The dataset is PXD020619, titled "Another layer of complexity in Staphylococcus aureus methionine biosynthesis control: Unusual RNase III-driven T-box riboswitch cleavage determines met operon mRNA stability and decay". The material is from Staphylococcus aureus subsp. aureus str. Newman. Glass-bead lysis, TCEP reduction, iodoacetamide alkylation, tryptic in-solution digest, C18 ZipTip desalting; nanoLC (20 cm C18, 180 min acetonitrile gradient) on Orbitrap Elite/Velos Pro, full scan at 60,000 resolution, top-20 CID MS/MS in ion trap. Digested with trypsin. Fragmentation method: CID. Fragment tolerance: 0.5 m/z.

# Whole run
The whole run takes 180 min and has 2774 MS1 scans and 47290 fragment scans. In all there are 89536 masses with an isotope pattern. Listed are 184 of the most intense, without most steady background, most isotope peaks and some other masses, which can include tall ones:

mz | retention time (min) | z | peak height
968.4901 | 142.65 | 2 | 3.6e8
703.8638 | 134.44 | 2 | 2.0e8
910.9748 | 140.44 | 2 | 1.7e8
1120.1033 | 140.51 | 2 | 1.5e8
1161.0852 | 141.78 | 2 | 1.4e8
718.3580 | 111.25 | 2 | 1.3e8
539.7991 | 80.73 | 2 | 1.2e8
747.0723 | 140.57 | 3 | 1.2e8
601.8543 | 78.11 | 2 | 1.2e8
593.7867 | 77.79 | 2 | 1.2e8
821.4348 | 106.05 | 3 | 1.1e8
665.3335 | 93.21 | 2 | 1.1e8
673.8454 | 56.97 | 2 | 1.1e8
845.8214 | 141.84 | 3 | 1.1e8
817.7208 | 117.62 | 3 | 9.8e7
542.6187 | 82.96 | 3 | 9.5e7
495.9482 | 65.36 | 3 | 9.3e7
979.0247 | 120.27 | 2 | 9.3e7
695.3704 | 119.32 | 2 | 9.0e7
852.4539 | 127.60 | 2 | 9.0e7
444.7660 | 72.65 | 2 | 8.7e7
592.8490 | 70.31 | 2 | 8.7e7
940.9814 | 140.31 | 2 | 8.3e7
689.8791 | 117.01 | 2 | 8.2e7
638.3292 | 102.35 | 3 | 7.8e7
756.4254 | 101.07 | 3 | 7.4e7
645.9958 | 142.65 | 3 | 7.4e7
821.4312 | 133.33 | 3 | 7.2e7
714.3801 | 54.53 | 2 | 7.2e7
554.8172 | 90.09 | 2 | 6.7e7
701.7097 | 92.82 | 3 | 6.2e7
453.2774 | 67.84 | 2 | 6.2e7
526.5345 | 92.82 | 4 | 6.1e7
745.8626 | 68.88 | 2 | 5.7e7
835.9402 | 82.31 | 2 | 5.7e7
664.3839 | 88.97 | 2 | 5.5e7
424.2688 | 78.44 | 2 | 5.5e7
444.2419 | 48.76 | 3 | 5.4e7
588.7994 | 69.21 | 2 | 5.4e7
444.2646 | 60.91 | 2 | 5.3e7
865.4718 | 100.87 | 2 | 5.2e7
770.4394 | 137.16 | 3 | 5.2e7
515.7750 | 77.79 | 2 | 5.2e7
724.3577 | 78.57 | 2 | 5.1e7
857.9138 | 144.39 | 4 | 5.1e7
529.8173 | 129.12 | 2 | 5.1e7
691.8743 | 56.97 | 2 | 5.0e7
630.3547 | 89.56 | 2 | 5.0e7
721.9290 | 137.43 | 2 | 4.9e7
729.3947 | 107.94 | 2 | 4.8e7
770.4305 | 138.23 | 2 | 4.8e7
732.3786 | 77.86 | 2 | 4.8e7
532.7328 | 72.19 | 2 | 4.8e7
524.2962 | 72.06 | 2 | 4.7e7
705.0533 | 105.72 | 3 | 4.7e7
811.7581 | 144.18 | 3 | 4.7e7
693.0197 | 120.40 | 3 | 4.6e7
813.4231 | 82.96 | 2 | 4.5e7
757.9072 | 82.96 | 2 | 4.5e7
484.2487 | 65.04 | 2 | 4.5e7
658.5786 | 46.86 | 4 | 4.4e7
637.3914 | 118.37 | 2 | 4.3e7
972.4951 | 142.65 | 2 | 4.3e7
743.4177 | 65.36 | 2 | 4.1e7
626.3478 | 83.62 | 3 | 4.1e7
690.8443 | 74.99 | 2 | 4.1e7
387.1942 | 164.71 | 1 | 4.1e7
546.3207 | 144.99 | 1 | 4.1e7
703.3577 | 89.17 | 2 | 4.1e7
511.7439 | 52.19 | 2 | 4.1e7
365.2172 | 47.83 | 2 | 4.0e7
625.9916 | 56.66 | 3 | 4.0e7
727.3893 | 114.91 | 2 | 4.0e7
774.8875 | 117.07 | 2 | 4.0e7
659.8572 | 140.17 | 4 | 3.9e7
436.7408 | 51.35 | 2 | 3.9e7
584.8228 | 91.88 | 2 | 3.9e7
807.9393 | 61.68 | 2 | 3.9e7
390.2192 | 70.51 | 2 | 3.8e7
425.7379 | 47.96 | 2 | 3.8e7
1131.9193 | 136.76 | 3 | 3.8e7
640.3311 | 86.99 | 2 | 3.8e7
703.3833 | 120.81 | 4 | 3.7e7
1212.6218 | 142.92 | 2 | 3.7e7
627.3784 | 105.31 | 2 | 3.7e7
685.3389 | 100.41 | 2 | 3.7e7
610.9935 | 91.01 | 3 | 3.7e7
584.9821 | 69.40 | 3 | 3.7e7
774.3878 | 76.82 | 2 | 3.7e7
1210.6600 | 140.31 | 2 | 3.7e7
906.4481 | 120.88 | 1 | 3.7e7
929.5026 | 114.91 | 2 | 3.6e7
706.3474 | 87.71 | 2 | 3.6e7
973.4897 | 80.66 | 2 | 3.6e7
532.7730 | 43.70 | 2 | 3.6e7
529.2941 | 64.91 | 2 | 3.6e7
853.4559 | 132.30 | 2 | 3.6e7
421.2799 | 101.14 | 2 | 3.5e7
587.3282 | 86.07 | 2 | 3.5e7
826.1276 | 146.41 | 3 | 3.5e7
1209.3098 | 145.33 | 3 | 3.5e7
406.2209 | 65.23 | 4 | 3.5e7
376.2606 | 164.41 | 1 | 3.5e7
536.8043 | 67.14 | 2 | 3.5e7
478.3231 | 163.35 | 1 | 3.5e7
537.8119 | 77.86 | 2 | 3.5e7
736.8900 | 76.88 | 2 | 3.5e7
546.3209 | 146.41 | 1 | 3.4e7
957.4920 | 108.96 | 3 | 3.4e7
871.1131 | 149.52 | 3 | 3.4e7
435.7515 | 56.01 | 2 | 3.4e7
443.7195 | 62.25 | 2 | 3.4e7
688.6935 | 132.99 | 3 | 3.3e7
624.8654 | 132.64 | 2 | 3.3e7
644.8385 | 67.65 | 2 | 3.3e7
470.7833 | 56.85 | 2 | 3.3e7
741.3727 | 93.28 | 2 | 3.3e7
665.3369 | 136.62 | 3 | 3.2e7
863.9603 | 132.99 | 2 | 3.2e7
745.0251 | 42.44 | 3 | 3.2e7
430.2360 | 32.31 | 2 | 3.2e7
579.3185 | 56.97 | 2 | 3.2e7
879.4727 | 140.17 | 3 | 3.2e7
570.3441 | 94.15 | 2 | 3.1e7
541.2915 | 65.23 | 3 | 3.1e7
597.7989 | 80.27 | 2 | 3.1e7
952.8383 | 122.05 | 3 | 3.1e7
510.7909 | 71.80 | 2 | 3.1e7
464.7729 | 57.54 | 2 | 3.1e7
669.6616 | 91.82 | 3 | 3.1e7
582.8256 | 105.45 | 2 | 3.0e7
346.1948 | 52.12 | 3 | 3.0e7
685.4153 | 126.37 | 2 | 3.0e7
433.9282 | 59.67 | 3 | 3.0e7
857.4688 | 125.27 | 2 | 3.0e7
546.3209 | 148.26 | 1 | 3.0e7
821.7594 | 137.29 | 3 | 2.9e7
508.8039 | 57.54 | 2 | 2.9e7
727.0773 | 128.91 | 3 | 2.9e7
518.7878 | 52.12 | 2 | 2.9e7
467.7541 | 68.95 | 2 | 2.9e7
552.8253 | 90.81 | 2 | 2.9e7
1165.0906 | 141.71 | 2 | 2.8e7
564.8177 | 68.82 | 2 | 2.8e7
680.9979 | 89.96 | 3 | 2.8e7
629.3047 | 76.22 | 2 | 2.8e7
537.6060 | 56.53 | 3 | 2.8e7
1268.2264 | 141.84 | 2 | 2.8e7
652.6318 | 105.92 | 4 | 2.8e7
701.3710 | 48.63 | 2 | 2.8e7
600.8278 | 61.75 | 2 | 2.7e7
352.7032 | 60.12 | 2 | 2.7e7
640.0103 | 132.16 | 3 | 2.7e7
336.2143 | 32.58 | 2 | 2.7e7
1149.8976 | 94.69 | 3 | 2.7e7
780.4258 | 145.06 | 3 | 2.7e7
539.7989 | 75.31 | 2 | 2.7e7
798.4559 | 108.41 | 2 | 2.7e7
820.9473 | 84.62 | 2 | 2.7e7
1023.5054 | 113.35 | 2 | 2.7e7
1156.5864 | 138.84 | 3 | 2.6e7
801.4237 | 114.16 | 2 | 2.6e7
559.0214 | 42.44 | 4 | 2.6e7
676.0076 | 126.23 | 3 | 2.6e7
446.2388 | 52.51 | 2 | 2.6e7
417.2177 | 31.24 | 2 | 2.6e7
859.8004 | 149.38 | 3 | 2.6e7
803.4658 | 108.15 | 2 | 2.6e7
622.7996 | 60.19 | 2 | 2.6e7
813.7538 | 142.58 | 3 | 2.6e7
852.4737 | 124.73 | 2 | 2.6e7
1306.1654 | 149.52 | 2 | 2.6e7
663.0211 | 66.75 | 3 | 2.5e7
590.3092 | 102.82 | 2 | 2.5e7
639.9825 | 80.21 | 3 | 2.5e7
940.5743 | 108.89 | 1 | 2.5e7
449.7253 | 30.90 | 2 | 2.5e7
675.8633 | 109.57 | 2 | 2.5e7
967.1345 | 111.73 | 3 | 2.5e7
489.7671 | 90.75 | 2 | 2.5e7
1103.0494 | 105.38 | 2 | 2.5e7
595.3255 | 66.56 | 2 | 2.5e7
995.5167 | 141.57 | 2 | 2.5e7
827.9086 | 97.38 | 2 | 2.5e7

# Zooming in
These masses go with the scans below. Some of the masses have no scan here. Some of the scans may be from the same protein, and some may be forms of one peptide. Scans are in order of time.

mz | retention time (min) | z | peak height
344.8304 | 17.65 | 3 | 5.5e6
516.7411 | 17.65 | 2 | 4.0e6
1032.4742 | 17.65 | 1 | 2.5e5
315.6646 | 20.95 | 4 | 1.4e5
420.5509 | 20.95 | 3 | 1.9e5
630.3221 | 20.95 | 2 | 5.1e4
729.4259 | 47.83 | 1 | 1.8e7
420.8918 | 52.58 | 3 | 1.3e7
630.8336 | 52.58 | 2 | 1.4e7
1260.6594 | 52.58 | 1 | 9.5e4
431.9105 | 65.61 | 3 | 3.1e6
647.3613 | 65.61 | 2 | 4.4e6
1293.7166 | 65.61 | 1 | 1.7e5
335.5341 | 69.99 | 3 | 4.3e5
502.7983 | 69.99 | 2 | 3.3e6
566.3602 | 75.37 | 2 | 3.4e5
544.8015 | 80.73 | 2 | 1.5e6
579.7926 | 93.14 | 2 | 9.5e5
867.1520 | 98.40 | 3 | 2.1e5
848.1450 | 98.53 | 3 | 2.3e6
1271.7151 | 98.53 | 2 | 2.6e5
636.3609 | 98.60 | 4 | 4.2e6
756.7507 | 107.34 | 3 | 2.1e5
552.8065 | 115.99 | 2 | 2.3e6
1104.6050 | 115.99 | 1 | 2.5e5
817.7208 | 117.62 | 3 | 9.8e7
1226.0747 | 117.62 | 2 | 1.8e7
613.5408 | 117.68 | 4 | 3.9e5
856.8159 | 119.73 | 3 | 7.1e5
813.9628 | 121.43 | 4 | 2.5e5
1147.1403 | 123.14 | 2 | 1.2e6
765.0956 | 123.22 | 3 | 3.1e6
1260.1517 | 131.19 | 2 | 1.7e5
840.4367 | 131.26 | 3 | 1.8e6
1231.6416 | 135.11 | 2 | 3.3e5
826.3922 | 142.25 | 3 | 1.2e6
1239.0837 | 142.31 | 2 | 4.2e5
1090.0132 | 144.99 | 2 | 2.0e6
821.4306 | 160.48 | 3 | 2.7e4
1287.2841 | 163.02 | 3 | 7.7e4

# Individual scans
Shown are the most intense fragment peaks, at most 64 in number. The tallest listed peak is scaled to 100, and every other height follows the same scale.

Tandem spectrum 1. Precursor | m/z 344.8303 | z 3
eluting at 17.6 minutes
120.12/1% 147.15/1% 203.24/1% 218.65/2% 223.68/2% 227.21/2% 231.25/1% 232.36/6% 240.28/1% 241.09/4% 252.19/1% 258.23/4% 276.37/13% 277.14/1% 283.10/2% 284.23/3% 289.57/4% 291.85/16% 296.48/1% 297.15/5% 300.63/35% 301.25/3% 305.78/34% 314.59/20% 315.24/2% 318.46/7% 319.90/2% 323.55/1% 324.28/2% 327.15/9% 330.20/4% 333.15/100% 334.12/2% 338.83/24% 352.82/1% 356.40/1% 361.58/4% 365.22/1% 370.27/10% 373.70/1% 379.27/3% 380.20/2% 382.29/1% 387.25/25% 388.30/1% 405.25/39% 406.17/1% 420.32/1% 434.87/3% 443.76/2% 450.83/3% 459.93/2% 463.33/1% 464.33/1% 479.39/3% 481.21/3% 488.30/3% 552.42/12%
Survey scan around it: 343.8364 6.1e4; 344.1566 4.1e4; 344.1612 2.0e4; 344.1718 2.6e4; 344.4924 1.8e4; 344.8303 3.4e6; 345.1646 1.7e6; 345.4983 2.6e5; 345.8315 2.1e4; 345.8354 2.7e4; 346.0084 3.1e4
Matched peaks:
y2	276.37
y3	405.25
y4	552.42
y5^2+	327.15
y8^2+	488.30
b5	481.21
b6^2+	314.59
b7^2+	379.27
b8^2+	443.76
y2-H2O	258.23
y3-H2O	387.25
b6-H2O^2+	305.78
b7-H2O^2+	370.27
y3-H2O iso1	388.30
y3 iso1	406.17
ID: GGHQTFEEK [0.99]
Source protein: 5-methyltetrahydropteroyltriglutamate--homocysteine methyltransferase (metE, A6QE38)

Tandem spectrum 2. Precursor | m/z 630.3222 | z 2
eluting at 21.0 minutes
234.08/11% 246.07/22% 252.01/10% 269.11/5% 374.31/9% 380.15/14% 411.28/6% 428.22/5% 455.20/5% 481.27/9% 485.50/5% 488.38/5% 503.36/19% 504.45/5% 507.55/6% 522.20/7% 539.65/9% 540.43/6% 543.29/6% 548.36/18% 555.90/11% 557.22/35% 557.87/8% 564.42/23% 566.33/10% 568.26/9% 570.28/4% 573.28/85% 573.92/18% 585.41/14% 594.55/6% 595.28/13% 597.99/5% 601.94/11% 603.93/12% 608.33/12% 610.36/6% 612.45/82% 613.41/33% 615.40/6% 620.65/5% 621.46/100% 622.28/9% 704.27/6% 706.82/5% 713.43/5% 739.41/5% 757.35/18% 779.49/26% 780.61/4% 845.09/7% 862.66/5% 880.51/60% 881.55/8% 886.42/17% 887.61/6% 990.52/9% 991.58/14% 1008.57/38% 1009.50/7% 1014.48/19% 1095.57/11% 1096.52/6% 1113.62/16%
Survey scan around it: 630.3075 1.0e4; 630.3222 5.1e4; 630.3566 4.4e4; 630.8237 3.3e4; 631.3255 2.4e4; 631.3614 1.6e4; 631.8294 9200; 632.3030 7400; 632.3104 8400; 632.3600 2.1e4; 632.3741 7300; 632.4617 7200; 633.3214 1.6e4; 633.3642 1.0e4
Compared with scan 1, this peptide measures about 227.16 Da heavier. Recurring here: scan 1's b5. Moved by the same mass, divided by the ion's charge: scan 1's b8^2+ to 557.22 (b10^2+ here), y2 to 503.36 (y4 here), y4 to 779.49 (y6 here), y8^2+ to 601.94 (y10^2+ here).
Matched peaks:
y2	246.07
y3	374.31
y4	503.36
y6	779.49
y7	880.51
y8	1008.57
y9^2+	573.28
y10^2+	601.94
b3	252.01
b4	380.15
b5	481.27
b7	757.35
b8	886.42
b9	1014.48
b10	1113.62
b10^2+	557.22
y5-NH3	615.40
y8-H2O	990.52
y8-NH3	991.58
b3-H2O	234.08
b6-H2O	610.36
b7-H2O	739.41
b10-H2O	1095.57
prec-H2O^2+	621.46
y4 iso1	504.45
y6 iso1	780.61
y7 iso1	881.55
b8 iso1	887.61
y8 iso1	1009.50
ID: GGHQTFEEKVK [0.99]
Source protein: 5-methyltetrahydropteroyltriglutamate--homocysteine methyltransferase (metE, A6QE38)

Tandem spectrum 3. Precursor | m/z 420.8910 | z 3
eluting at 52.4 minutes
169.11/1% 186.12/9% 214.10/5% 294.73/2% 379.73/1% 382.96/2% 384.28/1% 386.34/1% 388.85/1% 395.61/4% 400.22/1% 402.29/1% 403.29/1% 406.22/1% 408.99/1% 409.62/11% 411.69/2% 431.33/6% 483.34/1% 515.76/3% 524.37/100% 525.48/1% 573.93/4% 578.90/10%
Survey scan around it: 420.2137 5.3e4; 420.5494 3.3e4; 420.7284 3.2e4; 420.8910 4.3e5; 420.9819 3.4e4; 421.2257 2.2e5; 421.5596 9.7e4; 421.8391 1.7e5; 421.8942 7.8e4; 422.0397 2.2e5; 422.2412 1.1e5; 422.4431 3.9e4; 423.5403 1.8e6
Matched peaks:
y7^2+	395.61
y8^2+	431.33
y9^2+	524.37
y10^2+	573.93
b2	214.10
a2	186.12
ID: NVWASDIEAKK [0.99]
Source protein: 5-methyltetrahydropteroyltriglutamate--homocysteine methyltransferase (metE, A6QE38)

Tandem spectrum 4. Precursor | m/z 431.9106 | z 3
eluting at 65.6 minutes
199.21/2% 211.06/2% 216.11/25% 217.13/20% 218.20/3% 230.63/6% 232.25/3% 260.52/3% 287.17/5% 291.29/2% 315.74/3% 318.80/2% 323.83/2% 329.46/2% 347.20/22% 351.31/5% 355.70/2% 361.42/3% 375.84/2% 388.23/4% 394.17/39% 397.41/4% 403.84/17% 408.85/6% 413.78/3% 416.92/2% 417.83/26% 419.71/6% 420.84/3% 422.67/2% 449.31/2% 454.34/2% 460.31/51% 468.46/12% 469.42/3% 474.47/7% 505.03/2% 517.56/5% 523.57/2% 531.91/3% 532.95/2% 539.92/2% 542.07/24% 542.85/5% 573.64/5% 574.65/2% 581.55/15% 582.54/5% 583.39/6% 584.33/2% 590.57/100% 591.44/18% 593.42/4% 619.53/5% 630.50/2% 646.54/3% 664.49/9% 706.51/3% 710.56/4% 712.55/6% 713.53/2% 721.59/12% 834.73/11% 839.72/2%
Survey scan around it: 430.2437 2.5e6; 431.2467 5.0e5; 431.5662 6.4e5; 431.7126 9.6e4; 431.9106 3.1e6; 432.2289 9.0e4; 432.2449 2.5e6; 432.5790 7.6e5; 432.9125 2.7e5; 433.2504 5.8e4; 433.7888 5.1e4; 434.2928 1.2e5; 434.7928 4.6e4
Matched peaks:
y2	232.25
y3	347.20
y4	460.31
y6	630.50
y7^2+	351.31
y10^2+	539.92
b5	593.42
b6	664.49
b7	721.59
b7^2+	361.42
b8	834.73
b8^2+	417.83
b9^2+	474.47
b2 or b4^2+	216.11
ID: SKTLYAGIIDGR [0.99]
Source protein: 5-methyltetrahydropteroyltriglutamate--homocysteine methyltransferase (metE, A6QE38)

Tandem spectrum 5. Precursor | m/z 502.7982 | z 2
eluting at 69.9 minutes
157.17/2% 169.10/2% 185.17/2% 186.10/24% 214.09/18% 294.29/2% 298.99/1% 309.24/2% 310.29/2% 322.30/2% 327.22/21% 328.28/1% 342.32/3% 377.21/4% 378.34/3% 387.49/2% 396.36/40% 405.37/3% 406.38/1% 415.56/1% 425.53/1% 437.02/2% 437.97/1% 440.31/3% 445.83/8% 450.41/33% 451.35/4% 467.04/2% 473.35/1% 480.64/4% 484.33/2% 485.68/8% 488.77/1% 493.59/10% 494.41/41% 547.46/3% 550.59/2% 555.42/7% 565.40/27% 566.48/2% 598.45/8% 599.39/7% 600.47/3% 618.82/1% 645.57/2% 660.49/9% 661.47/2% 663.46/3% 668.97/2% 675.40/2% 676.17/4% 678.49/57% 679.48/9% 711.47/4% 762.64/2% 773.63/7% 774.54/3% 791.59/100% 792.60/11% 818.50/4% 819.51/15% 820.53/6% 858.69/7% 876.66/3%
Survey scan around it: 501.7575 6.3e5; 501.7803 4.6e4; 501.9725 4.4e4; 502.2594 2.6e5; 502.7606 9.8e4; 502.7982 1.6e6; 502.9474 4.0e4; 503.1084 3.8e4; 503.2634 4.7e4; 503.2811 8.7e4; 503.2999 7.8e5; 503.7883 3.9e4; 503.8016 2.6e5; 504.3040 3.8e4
Matched peaks:
y2	294.29
y3	450.41
y4	565.40
y5	678.49
y6	791.59
y6^2+	396.36
y7^2+	445.83
b2	214.09
b3	327.22
b4	440.31
b5	555.42
b6	711.47
b7	858.69
y4-H2O	547.46
y5-H2O	660.49
y6-H2O	773.63
b3-H2O	309.24
b3-NH3	310.29
a2	186.10
y3 iso1	451.35
y4 iso1	566.48
y5 iso1	679.48
y6 iso1	792.60
ID: NVLLDRFK [0.99]
Source protein: 5-methyltetrahydropteroyltriglutamate--homocysteine methyltransferase (metE, A6QE38)

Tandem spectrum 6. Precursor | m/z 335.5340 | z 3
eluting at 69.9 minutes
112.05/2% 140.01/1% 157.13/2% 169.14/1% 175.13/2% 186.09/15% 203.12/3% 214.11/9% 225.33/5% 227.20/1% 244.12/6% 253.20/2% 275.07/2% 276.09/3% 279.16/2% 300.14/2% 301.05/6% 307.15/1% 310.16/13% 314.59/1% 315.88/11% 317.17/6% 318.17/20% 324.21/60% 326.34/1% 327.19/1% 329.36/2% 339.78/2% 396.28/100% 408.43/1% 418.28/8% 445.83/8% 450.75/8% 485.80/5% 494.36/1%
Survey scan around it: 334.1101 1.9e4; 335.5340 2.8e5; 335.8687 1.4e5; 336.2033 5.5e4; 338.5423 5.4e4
The same neutral mass as scan 5, in a different charge state and at about the same time. Recurring here: scan 5's b2, y6^2+ and y7^2+.
Matched peaks:
y5^2+	339.78
y6^2+	396.28
y7^2+	445.83
b2	214.11
y2-H2O	276.09
b3-NH3	310.16
a2	186.09
ID: NVLLDRFK [0.90]
Source protein: 5-methyltetrahydropteroyltriglutamate--homocysteine methyltransferase (metE, A6QE38)

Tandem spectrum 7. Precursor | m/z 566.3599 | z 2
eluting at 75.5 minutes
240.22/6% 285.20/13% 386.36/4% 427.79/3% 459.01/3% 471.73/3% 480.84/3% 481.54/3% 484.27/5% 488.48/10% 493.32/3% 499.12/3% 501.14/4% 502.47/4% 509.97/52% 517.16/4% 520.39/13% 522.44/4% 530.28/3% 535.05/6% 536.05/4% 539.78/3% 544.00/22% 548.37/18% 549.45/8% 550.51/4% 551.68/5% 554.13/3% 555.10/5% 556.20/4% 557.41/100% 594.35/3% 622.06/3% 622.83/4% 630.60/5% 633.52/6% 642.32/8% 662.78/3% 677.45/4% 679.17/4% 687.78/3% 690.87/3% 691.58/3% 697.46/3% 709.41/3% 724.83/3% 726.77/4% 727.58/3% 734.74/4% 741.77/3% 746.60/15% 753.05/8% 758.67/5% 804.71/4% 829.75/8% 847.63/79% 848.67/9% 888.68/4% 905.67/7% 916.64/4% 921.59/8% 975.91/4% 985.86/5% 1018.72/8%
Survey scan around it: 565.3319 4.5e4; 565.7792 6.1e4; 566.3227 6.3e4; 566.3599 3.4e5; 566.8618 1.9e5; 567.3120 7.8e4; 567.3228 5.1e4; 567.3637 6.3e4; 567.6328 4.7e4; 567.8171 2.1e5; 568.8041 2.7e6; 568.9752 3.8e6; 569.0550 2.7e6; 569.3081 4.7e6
Matched peaks:
y4	520.39
y5	633.52
y6	746.60
y7	847.63
y8^2+	488.48
b2	285.20
b3	386.36
b6-H2O	691.58
b7-H2O	804.71
prec-H2O^2+	557.41
y7 iso1	848.67
ID: [+57.0215]-VKTLLPLYK [0.70]
Source protein: 5-methyltetrahydropteroyltriglutamate--homocysteine methyltransferase (metE, A6QE38), if the peptide is right

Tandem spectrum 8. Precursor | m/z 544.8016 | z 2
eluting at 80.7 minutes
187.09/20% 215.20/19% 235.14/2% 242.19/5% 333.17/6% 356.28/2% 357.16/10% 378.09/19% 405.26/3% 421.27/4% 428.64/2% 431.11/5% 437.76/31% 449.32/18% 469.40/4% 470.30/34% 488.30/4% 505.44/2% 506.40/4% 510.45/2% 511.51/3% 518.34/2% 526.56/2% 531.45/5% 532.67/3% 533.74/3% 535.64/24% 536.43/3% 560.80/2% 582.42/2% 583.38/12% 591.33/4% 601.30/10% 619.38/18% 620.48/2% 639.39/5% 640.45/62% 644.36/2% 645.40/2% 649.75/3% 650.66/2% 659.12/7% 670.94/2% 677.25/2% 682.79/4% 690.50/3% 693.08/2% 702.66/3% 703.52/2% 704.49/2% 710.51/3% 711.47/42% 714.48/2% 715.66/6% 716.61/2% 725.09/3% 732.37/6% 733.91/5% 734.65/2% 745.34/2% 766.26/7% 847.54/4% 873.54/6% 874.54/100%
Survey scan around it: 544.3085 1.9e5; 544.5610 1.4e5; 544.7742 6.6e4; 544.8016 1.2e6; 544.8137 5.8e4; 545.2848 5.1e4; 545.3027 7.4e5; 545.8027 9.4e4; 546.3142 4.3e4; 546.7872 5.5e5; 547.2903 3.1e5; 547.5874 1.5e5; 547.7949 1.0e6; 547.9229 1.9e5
Matched peaks:
y2	242.19
y3	357.16
y4	470.30
y5	583.38
y6	640.45
y7	711.47
y8	874.54
y8^2+	437.76
b2	215.20
b3	378.09
b4	449.32
b5	506.40
b6	619.38
b7	732.37
b8	847.54
b5-H2O	488.30
b6-H2O	601.30
b7-H2O	714.48
a2	187.09
a4	421.27
prec-H2O^2+	535.64
b6 iso1	620.48
ID: TLYAGIIDGR[+10.0083] [0.99]
Source protein: 5-methyltetrahydropteroyltriglutamate--homocysteine methyltransferase (metE, A6QE38)

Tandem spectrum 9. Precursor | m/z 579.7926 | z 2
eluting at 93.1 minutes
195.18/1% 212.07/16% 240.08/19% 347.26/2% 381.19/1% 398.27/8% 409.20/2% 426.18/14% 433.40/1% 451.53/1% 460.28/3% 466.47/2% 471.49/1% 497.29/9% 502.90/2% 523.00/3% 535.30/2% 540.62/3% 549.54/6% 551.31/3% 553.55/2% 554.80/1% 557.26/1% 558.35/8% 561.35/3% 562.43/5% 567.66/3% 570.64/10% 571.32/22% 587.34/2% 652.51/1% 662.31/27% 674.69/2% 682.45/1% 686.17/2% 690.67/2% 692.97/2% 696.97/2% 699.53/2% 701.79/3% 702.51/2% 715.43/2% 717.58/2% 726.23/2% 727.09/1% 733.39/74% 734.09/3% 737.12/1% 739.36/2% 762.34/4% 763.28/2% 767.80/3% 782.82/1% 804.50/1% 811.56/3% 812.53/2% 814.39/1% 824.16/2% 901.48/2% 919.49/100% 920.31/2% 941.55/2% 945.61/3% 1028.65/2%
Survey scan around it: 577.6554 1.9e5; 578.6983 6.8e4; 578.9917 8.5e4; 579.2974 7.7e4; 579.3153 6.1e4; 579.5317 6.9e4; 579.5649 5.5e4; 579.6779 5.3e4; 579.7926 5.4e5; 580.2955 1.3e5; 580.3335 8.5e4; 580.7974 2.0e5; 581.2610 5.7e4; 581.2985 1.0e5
Matched peaks:
y4	460.28
y6	662.31
y7	733.39
y8	919.49
b2	240.08
b3	426.18
b4	497.29
y5-NH3	558.35
y7-H2O	715.43
y8-H2O	901.48
a2	212.07
a3	398.27
prec-H2O^2+	570.64
y8 iso1	920.31
ID: [+26.0157]-NVWASDIEAK [0.80]
Source protein: 5-methyltetrahydropteroyltriglutamate--homocysteine methyltransferase (metE, A6QE38), if the peptide is right

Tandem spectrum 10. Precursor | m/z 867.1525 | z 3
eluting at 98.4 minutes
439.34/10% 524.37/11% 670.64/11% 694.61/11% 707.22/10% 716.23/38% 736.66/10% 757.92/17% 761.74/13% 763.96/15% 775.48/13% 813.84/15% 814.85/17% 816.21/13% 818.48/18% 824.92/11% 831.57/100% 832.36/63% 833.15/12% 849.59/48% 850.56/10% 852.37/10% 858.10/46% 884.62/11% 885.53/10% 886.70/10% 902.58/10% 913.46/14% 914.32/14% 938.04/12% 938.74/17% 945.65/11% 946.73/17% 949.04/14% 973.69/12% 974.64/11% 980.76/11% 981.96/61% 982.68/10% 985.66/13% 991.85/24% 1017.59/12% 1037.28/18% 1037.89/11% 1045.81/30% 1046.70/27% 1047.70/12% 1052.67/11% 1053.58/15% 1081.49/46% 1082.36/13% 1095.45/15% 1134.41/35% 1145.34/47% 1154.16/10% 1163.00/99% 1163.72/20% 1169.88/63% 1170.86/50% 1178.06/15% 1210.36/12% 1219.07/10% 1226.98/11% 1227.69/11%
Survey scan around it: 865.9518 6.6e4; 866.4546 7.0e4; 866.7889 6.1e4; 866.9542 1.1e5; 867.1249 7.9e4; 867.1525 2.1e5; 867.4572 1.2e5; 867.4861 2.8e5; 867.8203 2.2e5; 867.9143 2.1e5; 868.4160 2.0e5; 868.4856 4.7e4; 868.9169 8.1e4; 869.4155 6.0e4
Matched peaks:
y9	973.69
y11	1169.88
y17^2+	938.04
y18^2+	981.96
y19^2+	1045.81
y20^2+	1081.49
y21^2+	1163.00
b3	439.34
b12^2+	716.23
b14^2+	813.84
b19^2+	1053.58
y22^2+ or b22^2+	1226.98
y11 iso1	1170.86
ID: FKYAQSLNVNAH[+57.0215]PVIVGPITFVK [0.60]; [+57.0215]-FKYAQSLNVNAHPVIVGPITFVK [0.05]
Same sequence; the site is what is uncertain.
Source protein: 5-methyltetrahydropteroyltriglutamate--homocysteine methyltransferase (metE, A6QE38), if the peptide is right

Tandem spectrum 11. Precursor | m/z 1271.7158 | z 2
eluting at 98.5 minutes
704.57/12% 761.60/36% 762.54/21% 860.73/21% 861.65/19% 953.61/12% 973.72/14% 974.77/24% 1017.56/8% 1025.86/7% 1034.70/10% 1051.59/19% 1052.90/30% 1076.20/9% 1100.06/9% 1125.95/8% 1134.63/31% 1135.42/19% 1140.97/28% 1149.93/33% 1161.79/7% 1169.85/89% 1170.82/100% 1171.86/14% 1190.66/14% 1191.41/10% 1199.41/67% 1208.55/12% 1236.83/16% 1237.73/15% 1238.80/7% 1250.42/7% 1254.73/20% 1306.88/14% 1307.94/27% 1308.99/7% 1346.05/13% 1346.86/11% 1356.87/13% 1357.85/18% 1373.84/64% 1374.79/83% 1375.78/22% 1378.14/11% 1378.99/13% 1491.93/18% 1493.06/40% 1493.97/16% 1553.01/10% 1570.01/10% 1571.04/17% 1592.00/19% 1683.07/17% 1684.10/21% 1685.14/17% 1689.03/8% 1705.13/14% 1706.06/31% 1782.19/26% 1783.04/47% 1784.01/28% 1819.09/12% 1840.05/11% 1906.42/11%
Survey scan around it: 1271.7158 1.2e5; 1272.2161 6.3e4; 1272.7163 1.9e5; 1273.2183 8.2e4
Matched peaks:
y6	704.57
y7	761.60
y8	860.73
y9	973.72
y11	1169.85
y12	1306.88
y13	1378.14
y14	1491.93
y16	1705.13
y20^2+	1052.90
y21^2+	1134.63
b9	1051.59
b11	1236.83
b12	1373.84
b14	1570.01
b15	1683.07
b16	1782.19
b9-NH3	1034.70
b12-NH3	1356.87
b14-NH3	1553.01
y7 iso1	762.54
b11 iso1	1237.73
b15 iso1	1684.10
ID: FKYAQSLNVNAHPVIVGPITFVK [0.99]
Source protein: 5-methyltetrahydropteroyltriglutamate--homocysteine methyltransferase (metE, A6QE38)

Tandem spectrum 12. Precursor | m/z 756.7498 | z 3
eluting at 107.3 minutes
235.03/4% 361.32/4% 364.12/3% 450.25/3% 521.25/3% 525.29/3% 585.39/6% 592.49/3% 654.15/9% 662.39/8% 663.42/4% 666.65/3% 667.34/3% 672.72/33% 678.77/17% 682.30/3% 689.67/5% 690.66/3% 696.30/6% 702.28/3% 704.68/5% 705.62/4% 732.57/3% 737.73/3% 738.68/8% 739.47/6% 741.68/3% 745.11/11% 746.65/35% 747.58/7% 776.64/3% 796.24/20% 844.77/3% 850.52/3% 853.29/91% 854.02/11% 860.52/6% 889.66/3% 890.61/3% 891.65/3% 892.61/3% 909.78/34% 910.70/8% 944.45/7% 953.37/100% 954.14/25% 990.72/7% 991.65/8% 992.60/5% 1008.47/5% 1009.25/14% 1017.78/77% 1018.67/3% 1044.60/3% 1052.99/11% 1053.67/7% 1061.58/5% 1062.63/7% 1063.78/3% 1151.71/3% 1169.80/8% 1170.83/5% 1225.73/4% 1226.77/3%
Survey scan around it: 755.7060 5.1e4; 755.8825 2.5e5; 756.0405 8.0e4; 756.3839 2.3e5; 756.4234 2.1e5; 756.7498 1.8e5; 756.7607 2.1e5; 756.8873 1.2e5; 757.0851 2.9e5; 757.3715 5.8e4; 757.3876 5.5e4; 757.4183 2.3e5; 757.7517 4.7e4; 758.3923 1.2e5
Matched peaks:
y8	860.52
y11	1169.80
y11^2+	585.39
y12^2+	654.15
y13^2+	689.67
y14^2+	746.65
y15^2+	796.24
y16^2+	853.29
y17^2+	909.78
y18^2+	953.37
y19^2+	1017.78
y19^3+	678.77
b2	235.03
b4	450.25
b20^2+	1061.58
y11 iso1	1170.83
ID: YAQSLNVN[+0.9840]AHPVIVGPITFVK [0.50]; YAQSLN[+0.9840]VNAHPVIVGPITFVK [0.45]
Same sequence; the site is what is uncertain.
Source protein: 5-methyltetrahydropteroyltriglutamate--homocysteine methyltransferase (metE, A6QE38)

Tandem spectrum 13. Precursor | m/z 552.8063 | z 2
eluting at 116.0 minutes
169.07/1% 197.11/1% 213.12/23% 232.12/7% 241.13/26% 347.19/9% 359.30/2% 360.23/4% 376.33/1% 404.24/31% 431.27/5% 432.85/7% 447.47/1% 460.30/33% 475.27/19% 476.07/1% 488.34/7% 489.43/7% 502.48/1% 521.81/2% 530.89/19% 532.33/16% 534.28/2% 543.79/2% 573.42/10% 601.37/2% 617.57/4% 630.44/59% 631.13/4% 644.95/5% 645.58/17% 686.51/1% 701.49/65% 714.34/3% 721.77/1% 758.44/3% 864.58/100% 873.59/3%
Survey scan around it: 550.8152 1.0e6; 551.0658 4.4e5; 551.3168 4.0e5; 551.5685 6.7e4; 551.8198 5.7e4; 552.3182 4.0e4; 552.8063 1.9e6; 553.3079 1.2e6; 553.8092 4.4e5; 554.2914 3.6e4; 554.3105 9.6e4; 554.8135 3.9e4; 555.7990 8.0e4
Relative to scan 4, this peptide measures about 189.11 Da lighter. Recurring here: that scan's y2, y3, y4 and y6. Moved by the same mass: that scan's b5 to 404.24 (b3 here), b6 to 475.27 (b4 here), b7 to 532.33 (b5 here), b8 to 645.58 (b6 here).
Matched peaks:
y2	232.12
y3	347.19
y4	460.30
y5	573.42
y6	630.44
y7	701.49
y8	864.58
y8^2+	432.85
y9^2+	489.43
b2	241.13
b3	404.24
b4	475.27
b5	532.33
b6	645.58
b7	758.44
b8	873.59
a2	213.12
b4 iso1	476.07
ID: [+26.0157]-TLYAGIIDGR [0.85]
Source protein: 5-methyltetrahydropteroyltriglutamate--homocysteine methyltransferase (metE, A6QE38)

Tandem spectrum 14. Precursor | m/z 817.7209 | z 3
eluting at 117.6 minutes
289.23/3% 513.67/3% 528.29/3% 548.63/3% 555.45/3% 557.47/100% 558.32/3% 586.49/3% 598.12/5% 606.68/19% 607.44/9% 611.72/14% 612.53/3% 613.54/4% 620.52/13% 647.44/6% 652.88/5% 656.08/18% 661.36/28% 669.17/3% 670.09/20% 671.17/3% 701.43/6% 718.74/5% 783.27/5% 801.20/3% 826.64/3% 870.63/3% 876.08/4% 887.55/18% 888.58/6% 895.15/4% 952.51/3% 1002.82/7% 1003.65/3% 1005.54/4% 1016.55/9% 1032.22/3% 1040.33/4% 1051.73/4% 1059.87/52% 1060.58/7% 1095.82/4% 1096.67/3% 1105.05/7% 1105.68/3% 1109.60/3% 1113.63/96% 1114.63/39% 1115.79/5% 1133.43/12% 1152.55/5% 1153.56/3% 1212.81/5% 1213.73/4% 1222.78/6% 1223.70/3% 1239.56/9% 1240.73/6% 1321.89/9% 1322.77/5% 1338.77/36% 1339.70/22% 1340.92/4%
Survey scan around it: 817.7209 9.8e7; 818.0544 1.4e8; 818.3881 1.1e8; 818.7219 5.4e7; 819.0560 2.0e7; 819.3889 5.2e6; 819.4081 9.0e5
Matched peaks:
y5	586.49
y6	701.43
y7	887.55
y8	1016.55
y9	1113.63
y9^2+	557.47
y10	1212.81
y10^2+	606.68
y14^2+	895.15
y17^2+	1059.87
y18^2+	1133.43
b9	1239.56
b9^2+	620.52
b10	1338.77
b10^2+	670.09
b13^2+	876.08
b8-NH3	1109.60
b9-H2O^2+ or b9-NH3^2+	611.72
y7 iso1	888.58
y9 iso1	1114.63
y10 iso1	1213.73
b9 iso1	1240.73
b10 iso1	1339.70
ID: WFNTNYHYIVPEWDNVEPK [0.99]
Source protein: 5-methyltetrahydropteroyltriglutamate--homocysteine methyltransferase (metE, A6QE38)

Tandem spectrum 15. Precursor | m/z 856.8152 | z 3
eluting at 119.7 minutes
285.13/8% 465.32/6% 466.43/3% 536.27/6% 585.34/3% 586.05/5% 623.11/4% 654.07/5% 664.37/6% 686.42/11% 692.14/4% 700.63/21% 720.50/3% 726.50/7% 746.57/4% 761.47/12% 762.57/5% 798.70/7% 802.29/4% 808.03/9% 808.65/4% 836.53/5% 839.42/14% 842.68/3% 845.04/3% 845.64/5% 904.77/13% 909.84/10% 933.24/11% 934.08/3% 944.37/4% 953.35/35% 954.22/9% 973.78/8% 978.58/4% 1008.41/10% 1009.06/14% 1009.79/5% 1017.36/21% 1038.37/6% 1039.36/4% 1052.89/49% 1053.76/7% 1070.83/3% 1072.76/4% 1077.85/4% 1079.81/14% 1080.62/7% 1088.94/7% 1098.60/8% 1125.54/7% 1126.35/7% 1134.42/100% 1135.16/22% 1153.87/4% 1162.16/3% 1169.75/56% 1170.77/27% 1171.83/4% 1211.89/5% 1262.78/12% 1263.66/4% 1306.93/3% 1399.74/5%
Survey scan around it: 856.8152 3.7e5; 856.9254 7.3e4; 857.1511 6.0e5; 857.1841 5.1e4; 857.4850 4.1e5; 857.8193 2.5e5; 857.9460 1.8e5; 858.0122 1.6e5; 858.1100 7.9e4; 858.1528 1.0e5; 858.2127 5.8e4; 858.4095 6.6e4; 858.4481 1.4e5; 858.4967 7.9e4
Against scan 11, this peptide measures about 26.01 Da heavier. Recurring here: scan 11's y7, y9, y11, y12, y20^2+ and y21^2+. Shifted by that mass: that scan's b11 to 1262.78, b12 to 1399.74.
Matched peaks:
y7	761.47
y9	973.78
y10	1072.76
y11	1169.75
y11^2+	585.34
y12	1306.93
y12^2+	654.07
y14^2+	746.57
y17^2+	909.84
y18^2+	953.35
y19^2+	1017.36
y20^2+	1052.89
y21^2+	1134.42
b3	465.32
b4	536.27
b5	664.37
b8	978.58
b11	1262.78
b12	1399.74
b12^2+	700.63
b14^2+	798.70
b16^2+	904.77
b17^2+	933.24
b19^2+	1038.37
b20^2+	1088.94
b21^2+	1162.16
b22^2+	1211.89
y6-H2O	686.42
y19-H2O^2+	1008.41
b2-NH3	285.13
b20-H2O^2+	1079.81
y7 iso1	762.57
y11 iso1	1170.77
b11 iso1	1263.66
ID: [+26.0157]-FKYAQSLNVNAHPVIVGPITFVK [0.85]
Source protein: 5-methyltetrahydropteroyltriglutamate--homocysteine methyltransferase (metE, A6QE38)

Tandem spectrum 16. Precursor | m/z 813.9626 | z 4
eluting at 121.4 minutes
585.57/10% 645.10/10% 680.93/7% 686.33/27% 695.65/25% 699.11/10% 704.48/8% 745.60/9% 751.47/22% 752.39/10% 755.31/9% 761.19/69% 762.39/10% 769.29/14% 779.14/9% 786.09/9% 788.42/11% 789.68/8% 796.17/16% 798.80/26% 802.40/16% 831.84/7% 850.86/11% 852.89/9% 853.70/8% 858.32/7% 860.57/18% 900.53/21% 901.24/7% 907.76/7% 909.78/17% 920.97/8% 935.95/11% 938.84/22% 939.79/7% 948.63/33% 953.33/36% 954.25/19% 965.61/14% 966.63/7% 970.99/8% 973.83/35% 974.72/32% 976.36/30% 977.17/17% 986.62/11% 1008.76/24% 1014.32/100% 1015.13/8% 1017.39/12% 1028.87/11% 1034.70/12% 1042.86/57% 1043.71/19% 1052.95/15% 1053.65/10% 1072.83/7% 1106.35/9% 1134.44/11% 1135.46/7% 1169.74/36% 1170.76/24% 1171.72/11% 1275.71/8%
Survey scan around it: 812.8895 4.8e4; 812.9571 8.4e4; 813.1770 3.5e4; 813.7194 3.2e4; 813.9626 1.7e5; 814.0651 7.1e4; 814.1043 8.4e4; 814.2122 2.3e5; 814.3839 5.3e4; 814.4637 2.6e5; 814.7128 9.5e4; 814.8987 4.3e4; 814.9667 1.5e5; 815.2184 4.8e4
Against scan 11, the neutral mass is about 710.40 Da heavier. The peaks in common include that scan's y6, y8, y11, y20^2+ and y21^2+.
Matched peaks:
y6	704.48
y8	860.57
y10	1072.83
y11	1169.74
y11^2+	585.57
y15^2+	796.17
y16^2+	852.89
y17^2+	909.78
y18^2+	953.33
y19^2+	1017.39
y20^2+	1052.95
y21^2+	1134.44
y27^3+	1014.32
b7	858.32
b8	986.62
b18^2+	1042.86
y7 or b20^3+	761.19
b16^2+ or y25^3+	938.84
y9 or b17^2+	973.83
y11 iso1	1170.76
ID: NVLLDRFKYAQSLNVNAHPVIVGPITFVK [0.99]
Source protein: 5-methyltetrahydropteroyltriglutamate--homocysteine methyltransferase (metE, A6QE38)

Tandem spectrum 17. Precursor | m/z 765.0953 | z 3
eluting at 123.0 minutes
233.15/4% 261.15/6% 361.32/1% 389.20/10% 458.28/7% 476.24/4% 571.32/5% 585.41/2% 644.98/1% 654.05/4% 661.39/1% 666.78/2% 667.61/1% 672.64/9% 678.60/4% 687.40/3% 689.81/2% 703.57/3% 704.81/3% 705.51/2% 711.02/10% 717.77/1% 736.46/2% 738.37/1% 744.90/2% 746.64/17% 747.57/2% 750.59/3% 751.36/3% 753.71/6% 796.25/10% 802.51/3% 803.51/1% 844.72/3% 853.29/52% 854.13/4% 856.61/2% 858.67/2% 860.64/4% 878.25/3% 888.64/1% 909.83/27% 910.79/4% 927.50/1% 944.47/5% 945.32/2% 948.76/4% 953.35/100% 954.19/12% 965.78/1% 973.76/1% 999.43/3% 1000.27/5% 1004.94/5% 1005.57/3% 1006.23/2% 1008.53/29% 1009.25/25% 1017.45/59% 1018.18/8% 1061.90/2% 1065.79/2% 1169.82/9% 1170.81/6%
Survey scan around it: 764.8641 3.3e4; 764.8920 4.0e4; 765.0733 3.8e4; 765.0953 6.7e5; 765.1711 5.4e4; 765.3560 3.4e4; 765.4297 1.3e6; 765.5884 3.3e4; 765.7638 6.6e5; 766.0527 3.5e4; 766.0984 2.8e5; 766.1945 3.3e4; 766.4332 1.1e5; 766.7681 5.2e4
Relative to scan 15, this peptide measures about 275.16 Da lighter. Shared peaks include that scan's y11, y11^2+, y12^2+, y14^2+, y17^2+, y18^2+ and y19^2+. Moved by the same mass: scan 15's b4 to 261.15 (b2 here), b5 to 389.20 (b3 here).
Matched peaks:
y8	860.64
y11	1169.82
y11^2+	585.41
y12^2+	654.05
y14^2+	746.64
y15^2+	796.25
y16^2+	853.29
y17^2+	909.83
y18^2+	953.35
y19^2+	1017.45
b2	261.15
b3	389.20
b4	476.24
b7	802.51
y6-NH3	687.40
y19-H2O^3+	672.64
b4-H2O	458.28
b5-H2O	571.32
a2	233.15
y19-H2O^2+ or y19-NH3^2+	1008.53
b7 iso1	803.51
y11 iso1	1170.81
ID: [+26.0157]-YAQSLNVNAHPVIVGPITFVK [0.85]
Source protein: 5-methyltetrahydropteroyltriglutamate--homocysteine methyltransferase (metE, A6QE38)

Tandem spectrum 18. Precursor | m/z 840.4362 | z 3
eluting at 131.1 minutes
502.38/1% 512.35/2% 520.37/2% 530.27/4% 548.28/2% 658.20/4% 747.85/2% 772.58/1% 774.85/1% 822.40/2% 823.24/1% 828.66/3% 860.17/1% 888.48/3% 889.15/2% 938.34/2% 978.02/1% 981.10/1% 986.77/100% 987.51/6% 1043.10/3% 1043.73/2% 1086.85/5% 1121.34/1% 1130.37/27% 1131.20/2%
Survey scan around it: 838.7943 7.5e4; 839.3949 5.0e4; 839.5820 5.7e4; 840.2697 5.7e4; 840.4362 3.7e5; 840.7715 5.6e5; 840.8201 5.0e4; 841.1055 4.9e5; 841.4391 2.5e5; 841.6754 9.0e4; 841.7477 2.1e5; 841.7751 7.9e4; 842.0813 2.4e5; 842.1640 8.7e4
Matched peaks:
y16^2+	888.48
y18^2+	986.77
y18^3+	658.20
y19^2+	1043.10
y20^2+	1086.85
b5	548.28
b5-H2O	530.27
y21^2+ or b21^2+	1130.37
ID: FLSSLPVGGIGLDFVH[+57.0215]DNGYNLK [0.15]; FLSSLPVGGLGLDFVH[+57.0215]DNGYNLK [0.15]
I/L variants: identical fragment masses.
Source protein: 5-methyltetrahydropteroyltriglutamate--homocysteine methyltransferase (metE, A6QE38), if the peptide is right

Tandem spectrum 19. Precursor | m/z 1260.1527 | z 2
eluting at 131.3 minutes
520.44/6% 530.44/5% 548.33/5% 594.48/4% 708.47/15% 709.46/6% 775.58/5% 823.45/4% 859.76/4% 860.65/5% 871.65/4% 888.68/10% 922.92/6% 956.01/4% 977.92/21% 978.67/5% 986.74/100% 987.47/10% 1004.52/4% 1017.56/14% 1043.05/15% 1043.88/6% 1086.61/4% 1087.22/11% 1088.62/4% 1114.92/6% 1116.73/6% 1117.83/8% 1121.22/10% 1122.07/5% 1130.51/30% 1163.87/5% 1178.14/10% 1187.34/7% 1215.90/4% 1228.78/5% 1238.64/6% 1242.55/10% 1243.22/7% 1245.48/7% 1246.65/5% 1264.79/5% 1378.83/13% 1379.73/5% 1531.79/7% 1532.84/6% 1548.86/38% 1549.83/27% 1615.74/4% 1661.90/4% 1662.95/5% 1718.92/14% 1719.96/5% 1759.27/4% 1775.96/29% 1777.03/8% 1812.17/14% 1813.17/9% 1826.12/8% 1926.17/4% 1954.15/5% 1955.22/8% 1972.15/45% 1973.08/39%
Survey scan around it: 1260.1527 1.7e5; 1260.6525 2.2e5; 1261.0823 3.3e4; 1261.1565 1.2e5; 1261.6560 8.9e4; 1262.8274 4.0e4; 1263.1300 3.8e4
Matched peaks:
y5	594.48
y6	708.47
y7	823.45
y8	1017.56
y9	1116.73
y11	1378.83
y13	1548.86
y14	1661.90
y15	1718.92
y16	1775.96
y16^2+	888.68
y18	1972.15
y18^2+	986.74
y19^2+	1043.05
y20^2+	1086.61
b5	548.33
b17	1812.17
b18	1926.17
y13-NH3	1531.79
y18-H2O	1954.15
y21-H2O^2+	1121.22
b5-H2O	530.44
a13	1228.78
y21^2+ or b21^2+	1130.51
y6 iso1	709.46
y11 iso1	1379.73
y13-NH3 iso1	1532.84
y13 iso1	1549.83
y14 iso1	1662.95
y15 iso1	1719.96
y16 iso1	1777.03
b17 iso1	1813.17
y18 iso1	1973.08
ID: FLSSLPVGGIGLDFVH[+57.0215]DNGYNLK [0.45]; FLSSLPVGGLGLDFVH[+57.0215]DNGYNLK [0.45]
I/L variants: identical fragment masses.
Source protein: 5-methyltetrahydropteroyltriglutamate--homocysteine methyltransferase (metE, A6QE38)

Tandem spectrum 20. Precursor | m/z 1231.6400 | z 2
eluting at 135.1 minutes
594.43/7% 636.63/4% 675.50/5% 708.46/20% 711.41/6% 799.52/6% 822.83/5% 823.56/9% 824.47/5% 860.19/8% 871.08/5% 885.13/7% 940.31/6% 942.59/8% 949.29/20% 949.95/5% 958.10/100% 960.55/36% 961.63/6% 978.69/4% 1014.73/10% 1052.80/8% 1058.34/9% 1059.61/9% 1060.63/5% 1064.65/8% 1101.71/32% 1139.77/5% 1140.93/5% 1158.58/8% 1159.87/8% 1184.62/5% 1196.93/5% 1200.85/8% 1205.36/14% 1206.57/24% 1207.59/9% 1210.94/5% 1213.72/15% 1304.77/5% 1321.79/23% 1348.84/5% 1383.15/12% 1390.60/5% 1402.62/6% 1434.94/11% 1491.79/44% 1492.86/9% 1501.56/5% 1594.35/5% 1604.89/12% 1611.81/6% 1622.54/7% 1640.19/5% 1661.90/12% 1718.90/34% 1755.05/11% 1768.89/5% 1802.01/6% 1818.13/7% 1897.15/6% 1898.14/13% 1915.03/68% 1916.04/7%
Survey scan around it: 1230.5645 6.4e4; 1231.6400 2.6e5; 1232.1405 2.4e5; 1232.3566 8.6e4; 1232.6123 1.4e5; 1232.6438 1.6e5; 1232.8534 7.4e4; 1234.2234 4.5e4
Matched peaks:
y5	594.43
y6	708.46
y7	823.56
y8	960.55
y9	1059.61
y10	1206.57
y11	1321.79
y12	1434.94
y13	1491.79
y14	1604.89
y15	1661.90
y16	1718.90
y16^2+	860.19
y17	1818.13
y18	1915.03
y18^2+	958.10
y19^2+	1014.73
y20^2+	1058.34
y21^2+	1101.71
b17	1755.05
y8-H2O	942.59
y11-NH3	1304.77
y18-H2O	1897.15
y18-H2O^2+	949.29
b22^2+ or y22^2+	1158.58
a19 or y18-NH3	1898.14
y7 iso1	824.47
y8 iso1	961.63
y9 iso1	1060.63
y10 iso1	1207.59
y13 iso1	1492.86
y18 iso1	1916.04
ID: FLSSLPVGGIGLDFVHDNGYNLK [0.50]; FLSSLPVGGLGLDFVHDNGYNLK [0.50]
I/L variants: identical fragment masses.
Source protein: 5-methyltetrahydropteroyltriglutamate--homocysteine methyltransferase (metE, A6QE38)

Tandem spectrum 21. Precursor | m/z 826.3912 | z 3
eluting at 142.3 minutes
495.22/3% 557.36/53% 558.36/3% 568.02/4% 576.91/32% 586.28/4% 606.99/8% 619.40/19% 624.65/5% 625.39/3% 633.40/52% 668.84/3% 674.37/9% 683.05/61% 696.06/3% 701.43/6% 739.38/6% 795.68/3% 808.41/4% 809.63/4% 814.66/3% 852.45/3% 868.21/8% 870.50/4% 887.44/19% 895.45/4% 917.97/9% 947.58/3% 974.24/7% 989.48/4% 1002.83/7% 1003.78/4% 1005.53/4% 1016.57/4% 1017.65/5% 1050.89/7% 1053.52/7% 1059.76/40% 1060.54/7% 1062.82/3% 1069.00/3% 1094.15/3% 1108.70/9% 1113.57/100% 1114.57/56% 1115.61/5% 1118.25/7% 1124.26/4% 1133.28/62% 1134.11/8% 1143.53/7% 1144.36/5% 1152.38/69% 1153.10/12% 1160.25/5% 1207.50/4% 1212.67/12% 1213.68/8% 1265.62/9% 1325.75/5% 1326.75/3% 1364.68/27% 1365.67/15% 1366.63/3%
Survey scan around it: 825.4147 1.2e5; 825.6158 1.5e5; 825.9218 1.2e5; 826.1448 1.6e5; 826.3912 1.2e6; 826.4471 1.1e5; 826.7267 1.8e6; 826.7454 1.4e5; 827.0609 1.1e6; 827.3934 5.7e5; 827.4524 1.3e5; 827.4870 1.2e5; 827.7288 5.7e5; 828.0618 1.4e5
Compared with scan 14, this peptide measures about 26.01 Da heavier. Recurring here: scan 14's y7, y8, y9, y9^2+, y10, y10^2+, y17^2+ and y18^2+. Shifted by that mass, divided by the ion's charge: that scan's b9 to 1265.62, b9^2+ to 633.40, b10 to 1364.68, b10^2+ to 683.05.
Matched peaks:
y5	586.28
y6	701.43
y7	887.44
y8	1016.57
y9	1113.57
y9^2+	557.36
y10	1212.67
y10^2+	606.99
y11	1325.75
y17^2+	1059.76
y18^2+	1133.28
b6	852.45
b7	989.48
b7^2+	495.22
b8	1152.38
b8^2+	576.91
b9	1265.62
b9^2+	633.40
b10	1364.68
b10^2+	683.05
b17-H2O^2+	1108.70
y9 iso1	1114.57
y10 iso1	1213.68
y11 iso1	1326.75
b10 iso1	1365.67
ID: [+26.0157]-WFNTNYHYIVPEWDNVEPK [0.85]
Source protein: 5-methyltetrahydropteroyltriglutamate--homocysteine methyltransferase (metE, A6QE38)

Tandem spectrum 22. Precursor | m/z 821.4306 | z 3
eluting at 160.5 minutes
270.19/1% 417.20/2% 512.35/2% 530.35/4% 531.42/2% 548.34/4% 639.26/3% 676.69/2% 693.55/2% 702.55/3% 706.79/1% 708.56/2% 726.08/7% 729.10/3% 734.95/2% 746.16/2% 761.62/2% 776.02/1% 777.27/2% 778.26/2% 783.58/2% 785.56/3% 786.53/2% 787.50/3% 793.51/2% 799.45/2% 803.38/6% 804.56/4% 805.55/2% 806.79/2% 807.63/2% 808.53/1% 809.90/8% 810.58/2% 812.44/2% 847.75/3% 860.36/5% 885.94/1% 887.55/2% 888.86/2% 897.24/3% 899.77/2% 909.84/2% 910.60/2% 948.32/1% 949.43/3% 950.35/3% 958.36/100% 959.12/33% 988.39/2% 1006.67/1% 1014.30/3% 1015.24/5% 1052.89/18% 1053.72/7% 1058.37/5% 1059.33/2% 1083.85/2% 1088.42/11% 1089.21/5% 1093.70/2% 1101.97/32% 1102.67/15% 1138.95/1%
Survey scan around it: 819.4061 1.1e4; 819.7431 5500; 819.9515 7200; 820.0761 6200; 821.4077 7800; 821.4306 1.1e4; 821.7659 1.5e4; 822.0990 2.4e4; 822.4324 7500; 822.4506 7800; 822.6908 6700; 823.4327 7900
Matched peaks:
y18^2+	958.36
y20^2+	1058.37
b5	548.34
b14^2+	702.55
b21^2+ or y21^2+	1101.97
ID: FLSSLPVGGIGLDFVHDNGYNLK [0.45]; FLSSLPVGGLGLDFVHDNGYNLK [0.45]
I/L variants: identical fragment masses.
Source protein: 5-methyltetrahydropteroyltriglutamate--homocysteine methyltransferase (metE, A6QE38)

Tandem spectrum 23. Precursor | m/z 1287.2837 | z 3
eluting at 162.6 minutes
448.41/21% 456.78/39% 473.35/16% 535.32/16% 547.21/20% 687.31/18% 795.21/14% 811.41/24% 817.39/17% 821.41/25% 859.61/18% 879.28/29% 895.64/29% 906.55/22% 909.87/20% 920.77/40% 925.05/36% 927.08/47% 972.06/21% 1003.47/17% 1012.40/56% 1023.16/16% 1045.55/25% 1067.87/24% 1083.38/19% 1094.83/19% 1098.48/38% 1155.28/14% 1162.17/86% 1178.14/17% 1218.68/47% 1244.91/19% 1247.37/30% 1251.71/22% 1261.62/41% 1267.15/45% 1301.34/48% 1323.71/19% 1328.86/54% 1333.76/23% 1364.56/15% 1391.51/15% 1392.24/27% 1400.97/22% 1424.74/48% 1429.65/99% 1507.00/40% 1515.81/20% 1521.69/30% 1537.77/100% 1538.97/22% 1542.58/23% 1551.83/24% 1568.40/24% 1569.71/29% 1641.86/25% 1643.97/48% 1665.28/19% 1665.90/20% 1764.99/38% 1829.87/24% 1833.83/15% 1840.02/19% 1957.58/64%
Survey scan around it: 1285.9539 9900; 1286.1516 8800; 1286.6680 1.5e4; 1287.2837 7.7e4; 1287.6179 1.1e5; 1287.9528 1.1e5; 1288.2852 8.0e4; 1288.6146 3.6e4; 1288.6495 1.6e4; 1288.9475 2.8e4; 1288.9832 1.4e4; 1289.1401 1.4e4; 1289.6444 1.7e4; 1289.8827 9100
Matched peaks:
y9	1098.48
y12	1429.65
y14	1641.86
y14^2+	821.41
y20^2+	1162.17
y21^2+	1218.68
y23^2+	1364.56
y27^2+	1521.69
b12	1261.62
b13	1424.74
b14	1537.77
b15	1665.90
b16	1764.99
y16-H2O	1833.83
b6-H2O	687.31
ID: EVFESLIDAGAEYIQVDEPILVTDDSESYENITR [0.90]
Source protein: 5-methyltetrahydropteroyltriglutamate--homocysteine methyltransferase (metE, A6QE38)

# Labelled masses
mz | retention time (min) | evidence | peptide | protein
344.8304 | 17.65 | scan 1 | GGHQTFEEK | metE
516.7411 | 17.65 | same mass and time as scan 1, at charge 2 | GGHQTFEEK | metE
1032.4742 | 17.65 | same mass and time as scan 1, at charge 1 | GGHQTFEEK | metE
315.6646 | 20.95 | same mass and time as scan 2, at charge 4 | GGHQTFEEKVK | metE
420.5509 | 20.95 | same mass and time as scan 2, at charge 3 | GGHQTFEEKVK | metE
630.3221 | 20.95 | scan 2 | GGHQTFEEKVK | metE
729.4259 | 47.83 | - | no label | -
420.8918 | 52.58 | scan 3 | NVWASDIEAKK | metE
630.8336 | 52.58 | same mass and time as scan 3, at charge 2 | NVWASDIEAKK | metE
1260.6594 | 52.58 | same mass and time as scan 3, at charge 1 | NVWASDIEAKK | metE
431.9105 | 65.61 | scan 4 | SKTLYAGIIDGR | metE
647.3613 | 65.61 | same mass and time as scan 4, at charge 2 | SKTLYAGIIDGR | metE
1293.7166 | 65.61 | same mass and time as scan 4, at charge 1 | SKTLYAGIIDGR | metE
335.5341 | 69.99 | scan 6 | NVLLDRFK | metE
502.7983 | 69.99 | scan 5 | NVLLDRFK | metE
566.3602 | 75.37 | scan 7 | [+57.0215]-VKTLLPLYK (uncertain) | metE, if the peptide is right
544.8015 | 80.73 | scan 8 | TLYAGIIDGR[+10.0083] | metE
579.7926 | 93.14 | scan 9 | [+26.0157]-NVWASDIEAK (uncertain) | metE, if the peptide is right
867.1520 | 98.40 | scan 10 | FKYAQSLNVNAH[+57.0215]PVIVGPITFVK (uncertain) | metE, if the peptide is right
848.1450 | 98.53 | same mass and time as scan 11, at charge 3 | FKYAQSLNVNAHPVIVGPITFVK | metE
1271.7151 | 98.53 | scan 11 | FKYAQSLNVNAHPVIVGPITFVK | metE
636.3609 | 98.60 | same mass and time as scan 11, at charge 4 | FKYAQSLNVNAHPVIVGPITFVK | metE
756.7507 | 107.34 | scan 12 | YAQSLNVN[+0.9840]AHPVIVGPITFVK (site uncertain) | metE
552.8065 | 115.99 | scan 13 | [+26.0157]-TLYAGIIDGR | metE
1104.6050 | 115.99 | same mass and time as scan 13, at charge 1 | [+26.0157]-TLYAGIIDGR | metE
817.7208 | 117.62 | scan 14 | WFNTNYHYIVPEWDNVEPK | metE
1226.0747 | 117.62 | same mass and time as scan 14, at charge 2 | WFNTNYHYIVPEWDNVEPK | metE
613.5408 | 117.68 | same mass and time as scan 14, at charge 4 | WFNTNYHYIVPEWDNVEPK | metE
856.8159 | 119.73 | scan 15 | [+26.0157]-FKYAQSLNVNAHPVIVGPITFVK | metE
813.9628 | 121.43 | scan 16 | NVLLDRFKYAQSLNVNAHPVIVGPITFVK | metE
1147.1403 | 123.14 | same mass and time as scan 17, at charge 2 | [+26.0157]-YAQSLNVNAHPVIVGPITFVK | metE
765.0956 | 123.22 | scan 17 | [+26.0157]-YAQSLNVNAHPVIVGPITFVK | metE
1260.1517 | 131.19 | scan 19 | FLSSLPVGGIGLDFVH[+57.0215]DNGYNLK (I or L uncertain) | metE
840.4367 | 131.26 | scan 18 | FLSSLPVGGIGLDFVH[+57.0215]DNGYNLK (only a guess) | metE, if the peptide is right
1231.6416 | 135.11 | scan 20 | FLSSLPVGGIGLDFVHDNGYNLK (I or L uncertain) | metE
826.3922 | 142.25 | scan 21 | [+26.0157]-WFNTNYHYIVPEWDNVEPK | metE
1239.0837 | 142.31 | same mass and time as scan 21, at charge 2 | [+26.0157]-WFNTNYHYIVPEWDNVEPK | metE
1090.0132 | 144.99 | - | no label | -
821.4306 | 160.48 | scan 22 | FLSSLPVGGIGLDFVHDNGYNLK (I or L uncertain) | metE
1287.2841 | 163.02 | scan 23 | EVFESLIDAGAEYIQVDEPILVTDDSESYENITR | metE

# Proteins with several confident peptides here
- Scans 1, 2, 3, 4, 5, 6, 8, 11, 12, 13, 14, 15, 16, 17, 19, 20, 21, 22 and 23: 12 peptides of 5-methyltetrahydropteroyltriglutamate--homocysteine methyltransferase (metE, A6QE38). These scans cover residues 113-131, 135-163, 167-177, 185-218, 246-268 and 278-300 of its 742 residues. Scans 7, 9, 10 and 18 may belong here too.